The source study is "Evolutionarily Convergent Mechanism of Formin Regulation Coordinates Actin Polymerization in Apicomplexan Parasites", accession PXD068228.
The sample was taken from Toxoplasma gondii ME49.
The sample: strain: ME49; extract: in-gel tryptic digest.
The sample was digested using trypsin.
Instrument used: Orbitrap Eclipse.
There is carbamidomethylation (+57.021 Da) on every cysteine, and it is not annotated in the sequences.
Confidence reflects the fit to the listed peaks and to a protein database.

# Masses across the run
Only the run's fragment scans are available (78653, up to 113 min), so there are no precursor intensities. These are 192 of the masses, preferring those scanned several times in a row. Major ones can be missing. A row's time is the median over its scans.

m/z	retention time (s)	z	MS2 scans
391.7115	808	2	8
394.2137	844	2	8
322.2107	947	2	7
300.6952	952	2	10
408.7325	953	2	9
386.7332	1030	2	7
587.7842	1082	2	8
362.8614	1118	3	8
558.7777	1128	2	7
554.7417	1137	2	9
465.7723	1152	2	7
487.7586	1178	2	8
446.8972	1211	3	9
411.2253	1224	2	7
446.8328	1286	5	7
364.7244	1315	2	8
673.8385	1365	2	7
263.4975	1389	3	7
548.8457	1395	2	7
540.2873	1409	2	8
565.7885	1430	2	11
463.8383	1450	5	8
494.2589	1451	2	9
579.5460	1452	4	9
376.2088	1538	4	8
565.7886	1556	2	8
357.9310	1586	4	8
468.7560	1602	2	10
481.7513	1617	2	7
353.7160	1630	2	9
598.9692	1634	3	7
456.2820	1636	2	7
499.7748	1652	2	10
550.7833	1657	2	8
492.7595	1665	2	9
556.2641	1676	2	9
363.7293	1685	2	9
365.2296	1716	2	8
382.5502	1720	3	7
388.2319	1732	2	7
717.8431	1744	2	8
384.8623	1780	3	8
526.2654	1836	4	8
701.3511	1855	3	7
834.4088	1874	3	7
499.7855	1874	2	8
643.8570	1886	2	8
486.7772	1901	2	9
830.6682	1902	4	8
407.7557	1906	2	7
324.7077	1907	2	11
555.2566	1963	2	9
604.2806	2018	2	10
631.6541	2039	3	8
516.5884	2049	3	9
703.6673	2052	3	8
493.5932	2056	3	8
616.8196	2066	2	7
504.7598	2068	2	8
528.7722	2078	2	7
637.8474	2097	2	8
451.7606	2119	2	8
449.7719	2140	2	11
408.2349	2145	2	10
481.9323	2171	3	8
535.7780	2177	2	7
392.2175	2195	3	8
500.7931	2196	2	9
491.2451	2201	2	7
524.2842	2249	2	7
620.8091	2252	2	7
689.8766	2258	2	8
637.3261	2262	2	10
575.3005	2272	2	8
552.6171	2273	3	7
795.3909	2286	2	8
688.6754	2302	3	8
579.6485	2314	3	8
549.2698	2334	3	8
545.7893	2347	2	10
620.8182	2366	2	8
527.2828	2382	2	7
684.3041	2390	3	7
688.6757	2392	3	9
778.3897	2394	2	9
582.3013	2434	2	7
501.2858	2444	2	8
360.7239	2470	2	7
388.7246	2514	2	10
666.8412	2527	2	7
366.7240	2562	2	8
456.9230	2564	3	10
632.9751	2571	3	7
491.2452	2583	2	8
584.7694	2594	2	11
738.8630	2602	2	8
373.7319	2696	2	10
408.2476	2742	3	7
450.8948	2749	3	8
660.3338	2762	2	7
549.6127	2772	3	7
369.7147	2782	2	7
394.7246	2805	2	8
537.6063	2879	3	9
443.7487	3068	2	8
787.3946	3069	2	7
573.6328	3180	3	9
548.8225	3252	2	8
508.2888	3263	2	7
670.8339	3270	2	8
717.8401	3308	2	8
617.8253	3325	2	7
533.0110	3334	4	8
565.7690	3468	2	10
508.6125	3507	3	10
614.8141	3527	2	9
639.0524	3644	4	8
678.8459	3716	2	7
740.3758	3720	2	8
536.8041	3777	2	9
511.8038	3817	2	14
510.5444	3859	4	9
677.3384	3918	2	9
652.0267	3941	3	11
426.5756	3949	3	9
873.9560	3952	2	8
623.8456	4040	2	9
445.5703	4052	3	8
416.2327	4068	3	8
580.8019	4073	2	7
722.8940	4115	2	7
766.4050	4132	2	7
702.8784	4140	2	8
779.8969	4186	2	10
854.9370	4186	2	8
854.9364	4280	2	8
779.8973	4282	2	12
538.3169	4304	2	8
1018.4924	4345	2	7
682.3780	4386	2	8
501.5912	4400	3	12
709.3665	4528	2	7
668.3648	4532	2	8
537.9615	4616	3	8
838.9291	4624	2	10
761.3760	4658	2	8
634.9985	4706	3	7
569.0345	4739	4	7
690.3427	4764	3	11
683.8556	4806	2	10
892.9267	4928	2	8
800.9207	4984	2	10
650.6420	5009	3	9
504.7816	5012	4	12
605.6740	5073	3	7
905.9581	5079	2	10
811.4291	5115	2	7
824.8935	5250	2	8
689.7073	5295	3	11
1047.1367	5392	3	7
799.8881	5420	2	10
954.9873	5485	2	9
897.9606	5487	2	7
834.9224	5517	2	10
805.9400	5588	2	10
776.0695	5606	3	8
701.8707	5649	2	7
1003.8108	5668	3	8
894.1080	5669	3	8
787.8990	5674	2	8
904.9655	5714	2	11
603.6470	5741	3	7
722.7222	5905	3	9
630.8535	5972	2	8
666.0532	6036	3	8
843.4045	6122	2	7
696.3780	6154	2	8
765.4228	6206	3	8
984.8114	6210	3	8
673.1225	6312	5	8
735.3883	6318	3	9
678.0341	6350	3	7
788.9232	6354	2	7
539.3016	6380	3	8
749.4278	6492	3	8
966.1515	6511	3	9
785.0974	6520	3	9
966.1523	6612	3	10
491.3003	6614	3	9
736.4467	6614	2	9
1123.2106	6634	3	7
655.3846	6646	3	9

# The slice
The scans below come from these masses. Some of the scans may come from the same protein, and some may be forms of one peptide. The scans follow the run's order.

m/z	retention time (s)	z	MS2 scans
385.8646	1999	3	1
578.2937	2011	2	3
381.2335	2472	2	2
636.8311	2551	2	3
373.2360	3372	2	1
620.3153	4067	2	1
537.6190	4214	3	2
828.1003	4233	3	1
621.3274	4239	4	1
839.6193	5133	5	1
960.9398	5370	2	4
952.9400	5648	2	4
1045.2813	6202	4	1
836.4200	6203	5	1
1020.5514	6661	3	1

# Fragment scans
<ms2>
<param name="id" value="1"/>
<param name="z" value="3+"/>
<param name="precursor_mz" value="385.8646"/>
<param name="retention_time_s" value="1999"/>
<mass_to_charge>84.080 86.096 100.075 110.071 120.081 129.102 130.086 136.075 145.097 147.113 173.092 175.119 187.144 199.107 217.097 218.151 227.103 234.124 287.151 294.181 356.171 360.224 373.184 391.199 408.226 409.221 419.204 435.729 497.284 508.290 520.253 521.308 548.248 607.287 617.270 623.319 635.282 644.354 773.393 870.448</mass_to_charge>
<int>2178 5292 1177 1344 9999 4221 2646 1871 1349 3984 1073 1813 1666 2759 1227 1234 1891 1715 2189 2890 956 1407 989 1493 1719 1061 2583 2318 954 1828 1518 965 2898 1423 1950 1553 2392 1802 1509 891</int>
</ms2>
Identified fragments: 147.113 (y1), 294.181 (y2), 408.226 (y3), 521.308 (y4), 419.204 (b3), 548.248 (b4), 635.282 (b5), 129.102 (y1-H2O), 130.086 (y1-NH3), 391.199 (y3-NH3), 287.151 (b2-NH3), 617.270 (b5-H2O), 520.253 (a4), 607.287 (a5), 84.080 (imm. K-NH3), 86.096 (imm. L/I), 120.081 (imm. F)
Proposed peptide: FRDESLNFK
Est. probability: 99%
Alternatives: none in contention
Likely co-fragmented peptide: ATLPEFHAAAK (3+), giving 173.092 (b2), 218.151 (y2), 360.224 (y4), 497.284 (y5), 644.354 (y6), 773.393 (y7), 870.448 (y8)

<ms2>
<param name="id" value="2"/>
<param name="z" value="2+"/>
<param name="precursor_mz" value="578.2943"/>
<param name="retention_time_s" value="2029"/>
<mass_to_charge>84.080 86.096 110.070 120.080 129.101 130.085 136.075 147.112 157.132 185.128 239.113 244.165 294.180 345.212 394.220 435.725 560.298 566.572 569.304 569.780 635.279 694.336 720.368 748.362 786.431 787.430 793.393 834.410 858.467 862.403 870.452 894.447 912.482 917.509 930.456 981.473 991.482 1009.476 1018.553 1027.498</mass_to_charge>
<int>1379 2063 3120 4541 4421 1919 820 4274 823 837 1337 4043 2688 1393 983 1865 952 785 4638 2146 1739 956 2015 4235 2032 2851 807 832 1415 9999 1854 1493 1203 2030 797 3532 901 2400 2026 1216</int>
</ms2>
The same neutral mass as scan 1, in a different charge state. Shared peaks include scan 1's b5, y1 and y2.
Identified fragments: 147.112 (y1), 294.180 (y2), 635.279 (b5), 748.362 (b6), 862.403 (b7), 1009.476 (b8), 129.101 (y1-H2O), 130.085 (y1-NH3), 720.368 (a6), 834.410 (a7), 981.473 (a8), 569.780 (p-NH3²⁺), 84.080 (imm. K-NH3), 86.096 (imm. L/I), 120.080 (imm. F)
Proposed peptide: FRDESLNFK
Est. probability: 99%
Alternatives: none in contention

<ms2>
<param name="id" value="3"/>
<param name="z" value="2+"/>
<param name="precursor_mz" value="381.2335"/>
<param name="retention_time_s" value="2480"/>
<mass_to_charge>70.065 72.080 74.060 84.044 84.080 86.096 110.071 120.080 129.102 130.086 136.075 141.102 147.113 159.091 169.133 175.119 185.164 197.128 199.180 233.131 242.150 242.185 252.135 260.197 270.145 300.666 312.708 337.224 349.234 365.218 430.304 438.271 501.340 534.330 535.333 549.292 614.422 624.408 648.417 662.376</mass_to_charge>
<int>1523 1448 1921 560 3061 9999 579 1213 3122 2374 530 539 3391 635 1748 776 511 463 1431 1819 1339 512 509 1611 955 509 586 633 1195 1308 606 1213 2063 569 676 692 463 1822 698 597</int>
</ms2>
Identified fragments: 147.113 (y1), 260.197 (y2), 430.304 (y4), 501.340 (y5), 614.422 (y6), 129.102 (y1-H2O), 130.086 (y1-NH3), 242.185 (y2-H2O), 197.128 (b2-CH4SO), 438.271 (b5-CH4SO), 233.131 (a2), 349.234 (p-CH4SO²⁺), 242.150 (int LAG), 84.080 (imm. K-NH3), 86.096 (imm. L/I)
Proposed peptide: M[+15.9949]LAGLLK
Est. probability: 99%
Alternatives: none in contention

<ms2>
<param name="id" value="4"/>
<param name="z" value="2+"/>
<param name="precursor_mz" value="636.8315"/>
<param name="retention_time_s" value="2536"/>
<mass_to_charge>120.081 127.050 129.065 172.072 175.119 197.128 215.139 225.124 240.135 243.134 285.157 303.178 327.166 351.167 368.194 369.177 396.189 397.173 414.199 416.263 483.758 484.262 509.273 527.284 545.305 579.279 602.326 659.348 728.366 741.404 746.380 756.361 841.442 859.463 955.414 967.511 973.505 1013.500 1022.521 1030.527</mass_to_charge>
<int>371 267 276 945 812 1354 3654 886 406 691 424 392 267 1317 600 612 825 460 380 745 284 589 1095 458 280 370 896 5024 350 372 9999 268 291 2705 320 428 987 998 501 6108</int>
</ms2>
Identified fragments: 175.119 (y1), 303.178 (y2), 416.263 (y3), 545.305 (y4), 602.326 (y5), 659.348 (y6), 746.380 (y7), 859.463 (y8), 973.505 (y9), 1030.527 (y10), 243.134 (b2), 414.199 (b4), 527.284 (b5), 1013.500 (y10-NH3), 225.124 (b2-H2O), 396.189 (b4-H2O), 397.173 (b4-NH3), 509.273 (b5-H2O), 215.139 (a2), 172.072 (int GN), 285.157 (int IGN)
Proposed peptide: EIGNLSGGELQR
Est. probability: 99%
Alternatives: none in contention

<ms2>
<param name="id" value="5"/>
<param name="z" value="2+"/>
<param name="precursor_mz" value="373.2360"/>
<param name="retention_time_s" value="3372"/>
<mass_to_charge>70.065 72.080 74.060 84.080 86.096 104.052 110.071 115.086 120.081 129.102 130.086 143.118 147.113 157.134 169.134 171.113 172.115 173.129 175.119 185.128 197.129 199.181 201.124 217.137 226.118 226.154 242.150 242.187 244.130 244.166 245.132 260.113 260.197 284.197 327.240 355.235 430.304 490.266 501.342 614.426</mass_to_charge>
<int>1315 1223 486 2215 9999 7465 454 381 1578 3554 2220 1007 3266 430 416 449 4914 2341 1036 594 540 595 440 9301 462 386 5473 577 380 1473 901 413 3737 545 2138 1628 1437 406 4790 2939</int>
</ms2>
Against scan 3, the neutral mass is about 16.00 Da lighter. The peaks in common include that scan's y1, y2, y4, y5 and y6.
Identified fragments: 147.113 (y1), 260.197 (y2), 430.304 (y4), 501.342 (y5), 614.426 (y6), 245.132 (b2), 129.102 (y1-H2O), 130.086 (y1-NH3), 242.187 (y2-H2O), 217.137 (a2), 143.118 (int GL-CO), 157.134 (int LA-CO), 171.113 (int GL), 185.128 (int LA), 242.150 (int LAG), 284.197 (int GLL), 355.235 (int LAGL), 84.080 (imm. K-NH3), 86.096 (imm. L/I), 104.052 (imm. M)
Proposed peptide: MLAGLLK
Est. probability: 99%
Alternatives: none in contention

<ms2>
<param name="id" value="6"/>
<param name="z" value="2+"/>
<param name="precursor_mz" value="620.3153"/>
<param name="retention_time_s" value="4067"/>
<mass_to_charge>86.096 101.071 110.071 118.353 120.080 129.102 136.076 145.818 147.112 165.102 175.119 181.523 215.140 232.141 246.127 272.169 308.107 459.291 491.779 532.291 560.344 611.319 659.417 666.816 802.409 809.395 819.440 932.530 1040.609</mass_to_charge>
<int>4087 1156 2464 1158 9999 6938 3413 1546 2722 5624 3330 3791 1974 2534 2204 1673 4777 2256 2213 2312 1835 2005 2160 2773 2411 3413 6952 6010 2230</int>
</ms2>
Identified fragments: 147.112 (y1), 459.291 (y4), 560.344 (y5), 659.417 (y6), 819.440 (y7), 932.530 (y8), 308.107 (b2), 129.102 (y1-H2O), 802.409 (y7-NH3), 611.319 (p-H2O²⁺), 86.096 (imm. L/I), 101.071 (imm. Q), 120.080 (imm. F)
Proposed peptide: FCICVTAIQK
Est. probability: 99%
Alternatives: none in contention

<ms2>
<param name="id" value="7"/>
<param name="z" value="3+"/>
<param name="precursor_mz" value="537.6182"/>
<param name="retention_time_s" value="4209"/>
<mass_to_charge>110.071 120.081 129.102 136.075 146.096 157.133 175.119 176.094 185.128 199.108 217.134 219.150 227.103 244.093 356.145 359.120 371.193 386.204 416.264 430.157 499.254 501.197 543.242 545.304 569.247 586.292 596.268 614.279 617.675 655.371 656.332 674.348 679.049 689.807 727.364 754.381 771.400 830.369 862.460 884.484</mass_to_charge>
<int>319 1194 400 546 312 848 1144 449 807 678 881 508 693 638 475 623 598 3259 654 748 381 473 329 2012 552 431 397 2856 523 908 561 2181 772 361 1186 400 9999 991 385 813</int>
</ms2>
Identified fragments: 175.119 (y1), 416.264 (y3), 545.304 (y4), 674.348 (y5), 771.400 (y6), 386.204 (y6²⁺), 884.484 (y7), 185.128 (b2), 371.193 (b4), 499.254 (b5), 614.279 (b6), 727.364 (b7), 656.332 (y5-H2O), 754.381 (y6-NH3), 596.268 (b6-H2O), 157.133 (a2), 199.108 (int PE-CO), 227.103 (int PE), 244.093 (int DQ), 356.145 (int PEE), 359.120 (int DQD), 430.157 (int ADQD)
Proposed peptide: LAADQDILPEEIQR
Est. probability: 99%
Alternatives: none in contention

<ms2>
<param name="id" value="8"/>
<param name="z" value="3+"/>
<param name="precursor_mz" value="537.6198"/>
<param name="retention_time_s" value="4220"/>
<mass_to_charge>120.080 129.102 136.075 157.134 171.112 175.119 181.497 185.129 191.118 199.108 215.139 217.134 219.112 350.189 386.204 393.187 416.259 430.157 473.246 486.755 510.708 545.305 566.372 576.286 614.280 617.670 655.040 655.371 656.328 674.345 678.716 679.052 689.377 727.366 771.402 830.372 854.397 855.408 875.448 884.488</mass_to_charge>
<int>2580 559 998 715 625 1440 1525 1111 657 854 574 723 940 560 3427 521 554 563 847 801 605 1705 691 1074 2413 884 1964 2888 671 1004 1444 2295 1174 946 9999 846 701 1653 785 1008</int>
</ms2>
Same precursor as scan 7 and at about the same time. Shared peaks include scan 7's b7, y1, y3, y4, y5, y6, y6²⁺ and y7.
Identified fragments: 175.119 (y1), 416.259 (y3), 545.305 (y4), 674.345 (y5), 771.402 (y6), 386.204 (y6²⁺), 884.488 (y7), 185.129 (b2), 614.280 (b6), 727.366 (b7), 656.328 (y5-H2O), 157.134 (a2), 430.157 (int ADQD)
Proposed peptide: LAADQDILPEEIQR
Est. probability: 99%
Alternatives: none in contention

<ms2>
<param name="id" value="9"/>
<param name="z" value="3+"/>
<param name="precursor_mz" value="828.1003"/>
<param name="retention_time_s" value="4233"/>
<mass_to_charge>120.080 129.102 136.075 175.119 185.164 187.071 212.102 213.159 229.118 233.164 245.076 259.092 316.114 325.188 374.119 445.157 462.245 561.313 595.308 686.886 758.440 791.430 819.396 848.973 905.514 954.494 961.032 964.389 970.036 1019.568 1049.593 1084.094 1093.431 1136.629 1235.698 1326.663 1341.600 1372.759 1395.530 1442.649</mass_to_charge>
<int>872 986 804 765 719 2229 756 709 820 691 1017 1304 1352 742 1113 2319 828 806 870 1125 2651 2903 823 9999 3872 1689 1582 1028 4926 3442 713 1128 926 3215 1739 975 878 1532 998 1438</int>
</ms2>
Identified fragments: 758.440 (y7), 1049.593 (y9), 1136.629 (y10), 1235.698 (y11), 1372.759 (y12), 686.886 (y12²⁺), 848.973 (y15²⁺), 905.514 (y16²⁺), 970.036 (y17²⁺), 1019.568 (y18²⁺), 1084.094 (y19²⁺), 187.071 (b2), 316.114 (b3), 445.157 (b4), 129.102 (y1-H2O), 961.032 (y17-H2O²⁺), 212.102 (int PN), 229.118 (int EV), 245.076 (int DE), 259.092 (int EE), 325.188 (int LPN), 374.119 (int DEE), 462.245 (int PNLH), 561.313 (int PNLHV), 136.075 (imm. Y)
Proposed peptide: ADEEVELPNLHVSYKPQTITAK
Est. probability: 99%
Alternatives: none in contention

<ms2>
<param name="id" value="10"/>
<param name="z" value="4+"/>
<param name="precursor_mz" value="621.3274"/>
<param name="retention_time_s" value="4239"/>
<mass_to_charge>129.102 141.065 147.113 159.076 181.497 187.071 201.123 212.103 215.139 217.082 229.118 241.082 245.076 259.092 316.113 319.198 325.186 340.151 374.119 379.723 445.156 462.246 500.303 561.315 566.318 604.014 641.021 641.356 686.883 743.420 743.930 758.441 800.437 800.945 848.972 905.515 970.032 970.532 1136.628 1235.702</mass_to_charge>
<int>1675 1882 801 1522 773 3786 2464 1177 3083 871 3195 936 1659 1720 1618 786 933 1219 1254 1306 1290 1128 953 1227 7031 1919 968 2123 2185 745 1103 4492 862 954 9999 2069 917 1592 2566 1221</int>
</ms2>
Same neutral mass as scan 9, at another charge and at about the same time. Recurring here: that scan's b4, y7, y10, y11, y12²⁺, y15²⁺, y16²⁺ and y17²⁺.
Identified fragments: 147.113 (y1), 319.198 (y3), 758.441 (y7), 379.723 (y7²⁺), 1136.628 (y10), 1235.702 (y11), 686.883 (y12²⁺), 743.420 (y13²⁺), 800.437 (y14²⁺), 848.972 (y15²⁺), 566.318 (y15³⁺), 905.515 (y16²⁺), 604.014 (y16³⁺), 970.032 (y17²⁺), 187.071 (b2), 316.113 (b3), 445.156 (b4), 129.102 (y1-H2O), 201.123 (y2-NH3), 159.076 (a2), 212.103 (int PN), 215.139 (int TI), 217.082 (int DE-CO), 229.118 (int EV), 241.082 (int EE-H2O), 245.076 (int DE), 259.092 (int EE), 325.186 (int LPN), 374.119 (int DEE), 462.246 (int PNLH), 561.315 (int PNLHV), 800.945 (y14²⁺+i), 970.532 (y17²⁺+i)
Proposed peptide: ADEEVELPNLHVSYKPQTITAK
Est. probability: 99%
Alternatives: none in contention

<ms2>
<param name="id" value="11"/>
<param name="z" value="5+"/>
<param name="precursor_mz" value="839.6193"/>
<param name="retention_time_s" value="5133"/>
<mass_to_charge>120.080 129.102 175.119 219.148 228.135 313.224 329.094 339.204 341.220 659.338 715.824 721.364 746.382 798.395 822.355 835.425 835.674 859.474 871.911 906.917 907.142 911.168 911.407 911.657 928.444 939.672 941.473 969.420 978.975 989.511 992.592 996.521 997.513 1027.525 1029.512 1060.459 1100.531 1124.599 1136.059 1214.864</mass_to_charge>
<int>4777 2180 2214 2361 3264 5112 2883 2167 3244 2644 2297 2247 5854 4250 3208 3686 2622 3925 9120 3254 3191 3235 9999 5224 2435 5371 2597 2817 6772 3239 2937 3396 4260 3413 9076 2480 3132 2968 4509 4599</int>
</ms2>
Identified fragments: 175.119 (y1), 659.338 (y6), 746.382 (y7), 859.474 (y8), 996.521 (y9), 1124.599 (y10), 798.395 (y14²⁺), 871.911 (y15²⁺), 928.444 (y16²⁺), 978.975 (y17²⁺), 715.824 (b12²⁺), 822.355 (b7-H2O), 969.420 (b8-H2O), 989.511 (b17-H2O²⁺), 339.204 (int PLQ), 120.080 (imm. F)
Proposed peptide: ESFNHPQFQTDVVKPLQLETIM[+15.9949]DQEVQHLSGGELQR
Est. probability: 90%
Alternatives: none in contention

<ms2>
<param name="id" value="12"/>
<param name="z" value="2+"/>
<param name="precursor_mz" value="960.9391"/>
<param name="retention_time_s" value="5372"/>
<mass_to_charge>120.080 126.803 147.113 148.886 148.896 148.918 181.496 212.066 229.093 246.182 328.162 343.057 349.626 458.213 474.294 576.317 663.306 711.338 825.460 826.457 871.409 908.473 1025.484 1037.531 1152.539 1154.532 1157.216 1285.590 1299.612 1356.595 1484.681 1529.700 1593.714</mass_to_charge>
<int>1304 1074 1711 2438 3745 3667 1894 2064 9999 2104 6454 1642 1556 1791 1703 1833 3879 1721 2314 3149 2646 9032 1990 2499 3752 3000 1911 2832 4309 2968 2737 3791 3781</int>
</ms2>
Identified fragments: 147.113 (y1), 246.182 (y2), 474.294 (y4), 908.473 (y8), 1152.539 (y10), 1299.612 (y11), 1593.714 (y13), 229.093 (b2), 328.162 (b3), 212.066 (b2-NH3), 120.080 (imm. F)
Proposed peptide: NNVFM[+15.9949]FDEPSSYLDVK
Est. probability: 99%
Alternatives: none in contention

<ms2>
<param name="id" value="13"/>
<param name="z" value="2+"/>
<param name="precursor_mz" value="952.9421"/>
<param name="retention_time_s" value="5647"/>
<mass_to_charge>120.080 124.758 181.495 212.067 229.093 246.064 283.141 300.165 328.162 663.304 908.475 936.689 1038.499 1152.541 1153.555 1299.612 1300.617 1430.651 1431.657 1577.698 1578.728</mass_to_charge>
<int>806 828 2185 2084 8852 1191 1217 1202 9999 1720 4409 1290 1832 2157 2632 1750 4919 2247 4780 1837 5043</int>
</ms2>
Relative to scan 12, this peptide measures about 15.99 Da lighter. Recurring here: that scan's b2, b3, y8, y10 and y11.
Identified fragments: 908.475 (y8), 1152.541 (y10), 1299.612 (y11), 1430.651 (y12), 229.093 (b2), 328.162 (b3), 212.067 (b2-NH3), 300.165 (a3), 120.080 (imm. F)
Proposed peptide: NNVFMFDEPSSYLDVK
Est. probability: 90%
Alternatives: none in contention

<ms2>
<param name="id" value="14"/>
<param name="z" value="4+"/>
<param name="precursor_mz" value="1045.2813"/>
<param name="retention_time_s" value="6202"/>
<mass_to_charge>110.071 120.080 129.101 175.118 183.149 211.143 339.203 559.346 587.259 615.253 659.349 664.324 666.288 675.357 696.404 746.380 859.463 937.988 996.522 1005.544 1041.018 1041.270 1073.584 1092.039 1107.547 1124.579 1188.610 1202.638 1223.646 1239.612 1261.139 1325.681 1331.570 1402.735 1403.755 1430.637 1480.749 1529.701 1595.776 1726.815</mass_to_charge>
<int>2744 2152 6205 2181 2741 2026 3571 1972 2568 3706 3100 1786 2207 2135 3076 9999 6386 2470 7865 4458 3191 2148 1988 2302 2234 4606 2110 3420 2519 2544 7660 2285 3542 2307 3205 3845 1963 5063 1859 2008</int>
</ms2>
Relative to scan 11, the neutral mass is about 15.96 Da lighter. The peaks in common include scan 11's y1, y6, y7, y8, y9 and y10.
Identified fragments: 175.118 (y1), 659.349 (y6), 746.380 (y7), 859.463 (y8), 996.522 (y9), 1124.579 (y10), 1223.646 (y11), 1480.749 (y13), 1595.776 (y14), 1726.815 (y15), 1092.039 (y19²⁺), 1261.139 (y22²⁺), 1188.610 (y31³⁺), 615.253 (b5), 1331.570 (b11), 666.288 (b11²⁺), 1430.637 (b12), 1529.701 (b13), 1107.547 (y10-NH3), 587.259 (a5), 1041.018 (p-NH3⁴⁺), 183.149 (int PL-CO), 211.143 (int PL), 339.203 (int PLQ), 110.071 (imm. H), 120.080 (imm. F), 1041.270 (p-NH3⁴⁺+i)
Proposed peptide: ESFNHPQFQTDVVKPLQLETIMDQEVQHLSGGELQR
Est. probability: 90%
Alternatives: none in contention

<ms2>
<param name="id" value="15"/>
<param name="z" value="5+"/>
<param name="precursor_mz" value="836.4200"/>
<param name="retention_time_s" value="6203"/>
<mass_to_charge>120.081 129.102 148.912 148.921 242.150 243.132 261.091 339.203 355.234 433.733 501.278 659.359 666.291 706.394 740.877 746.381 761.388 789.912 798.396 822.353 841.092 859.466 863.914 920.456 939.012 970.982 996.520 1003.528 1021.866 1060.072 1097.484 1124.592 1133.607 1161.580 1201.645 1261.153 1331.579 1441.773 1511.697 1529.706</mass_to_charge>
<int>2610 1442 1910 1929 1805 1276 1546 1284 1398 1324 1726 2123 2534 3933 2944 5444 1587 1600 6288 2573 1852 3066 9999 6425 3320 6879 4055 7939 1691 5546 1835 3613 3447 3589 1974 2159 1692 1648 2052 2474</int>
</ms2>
The same neutral mass as scan 14, in a different charge state and at about the same time. Shared peaks include scan 14's b11²⁺, b13, y6, y7, y8, y9, y10 and y22²⁺.
Identified fragments: 659.359 (y6), 746.381 (y7), 859.466 (y8), 996.520 (y9), 1124.592 (y10), 740.877 (y13²⁺), 798.396 (y14²⁺), 863.914 (y15²⁺), 920.456 (y16²⁺), 970.982 (y17²⁺), 1261.153 (y22²⁺), 841.092 (y22³⁺), 1021.866 (y27³⁺), 1331.579 (b11), 666.291 (b11²⁺), 1529.706 (b13), 822.353 (b7-H2O), 1097.484 (b9-H2O), 1511.697 (b13-H2O), 1161.580 (b20-NH3²⁺), 242.150 (int LQ), 339.203 (int PLQ), 355.234 (int LQL), 120.081 (imm. F)
Proposed peptide: ESFNHPQFQTDVVKPLQLETIMDQEVQHLSGGELQR
Est. probability: 90%
Alternatives: none in contention

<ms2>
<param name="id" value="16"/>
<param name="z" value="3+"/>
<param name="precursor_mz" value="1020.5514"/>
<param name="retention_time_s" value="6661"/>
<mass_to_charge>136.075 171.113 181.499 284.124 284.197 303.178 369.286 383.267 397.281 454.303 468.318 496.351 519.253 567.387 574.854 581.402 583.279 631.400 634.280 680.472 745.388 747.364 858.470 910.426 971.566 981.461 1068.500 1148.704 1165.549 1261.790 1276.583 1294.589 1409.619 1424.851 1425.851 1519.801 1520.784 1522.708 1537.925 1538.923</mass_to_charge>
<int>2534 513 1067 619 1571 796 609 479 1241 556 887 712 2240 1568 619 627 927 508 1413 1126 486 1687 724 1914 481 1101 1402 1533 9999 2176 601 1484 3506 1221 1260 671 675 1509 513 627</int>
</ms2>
Identified fragments: 303.178 (y2), 519.253 (y4), 634.280 (y5), 747.364 (y6), 910.426 (y7), 981.461 (y8), 1068.500 (y9), 1165.549 (y10), 583.279 (y10²⁺), 1294.589 (y11), 1409.619 (y12), 1522.708 (y13), 171.113 (b2), 284.197 (b3), 397.281 (b4), 496.351 (b5), 567.387 (b6), 680.472 (b7), 1148.704 (b12), 574.854 (b12²⁺), 1261.790 (b13), 631.400 (b13²⁺), 1424.851 (b14), 1537.925 (b15), 1276.583 (y11-H2O), 369.286 (a4), 284.124 (int PAD), 136.075 (imm. Y), 1425.851 (b14+i), 1538.923 (b15+i)
Proposed peptide: VALIVALGKPADIYLIDEPSAYLDSEQR
Est. probability: 99%
Alternatives: none in contention

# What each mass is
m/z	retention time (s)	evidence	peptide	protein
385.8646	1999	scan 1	FRDESLNFK	ATP-binding cassette sub-family E member 1, putative (A0A125YMA1)
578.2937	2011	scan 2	FRDESLNFK	ATP-binding cassette sub-family E member 1, putative (A0A125YMA1)
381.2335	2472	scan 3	M[+15.9949]LAGLLK	ATP-binding cassette sub-family E member 1, putative (A0A125YMA1)
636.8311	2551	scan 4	EIGNLSGGELQR	ATP-binding cassette sub-family E member 1, putative (A0A125YMA1)
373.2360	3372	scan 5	MLAGLLK	ATP-binding cassette sub-family E member 1, putative (A0A125YMA1)
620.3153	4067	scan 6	FCICVTAIQK	ATP-binding cassette sub-family E member 1, putative (A0A125YMA1)
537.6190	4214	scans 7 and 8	LAADQDILPEEIQR	ATP-binding cassette sub-family E member 1, putative (A0A125YMA1)
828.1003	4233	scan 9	ADEEVELPNLHVSYKPQTITAK	ATP-binding cassette sub-family E member 1, putative (A0A125YMA1)
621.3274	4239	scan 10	ADEEVELPNLHVSYKPQTITAK	ATP-binding cassette sub-family E member 1, putative (A0A125YMA1)
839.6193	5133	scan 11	ESFNHPQFQTDVVKPLQLETIM[+15.9949]DQEVQHLSGGELQR	ATP-binding cassette sub-family E member 1, putative (A0A125YMA1)
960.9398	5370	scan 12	NNVFM[+15.9949]FDEPSSYLDVK	ATP-binding cassette sub-family E member 1, putative (A0A125YMA1)
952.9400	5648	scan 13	NNVFMFDEPSSYLDVK	ATP-binding cassette sub-family E member 1, putative (A0A125YMA1)
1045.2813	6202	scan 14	ESFNHPQFQTDVVKPLQLETIMDQEVQHLSGGELQR	ATP-binding cassette sub-family E member 1, putative (A0A125YMA1)
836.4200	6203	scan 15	ESFNHPQFQTDVVKPLQLETIMDQEVQHLSGGELQR	ATP-binding cassette sub-family E member 1, putative (A0A125YMA1)
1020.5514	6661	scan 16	VALIVALGKPADIYLIDEPSAYLDSEQR	ATP-binding cassette sub-family E member 1, putative (A0A125YMA1)

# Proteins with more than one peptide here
- Scans 1, 2, 3, 4, 5, 6, 7, 8, 9, 10, 11, 12, 13, 14, 15 and 16: 9 peptides of ATP-binding cassette sub-family E member 1, putative (TGME49_216790, A0A125YMA1). These scans cover residues 224-261, 335-357, 404-432 and 447-510 of its 613 residues.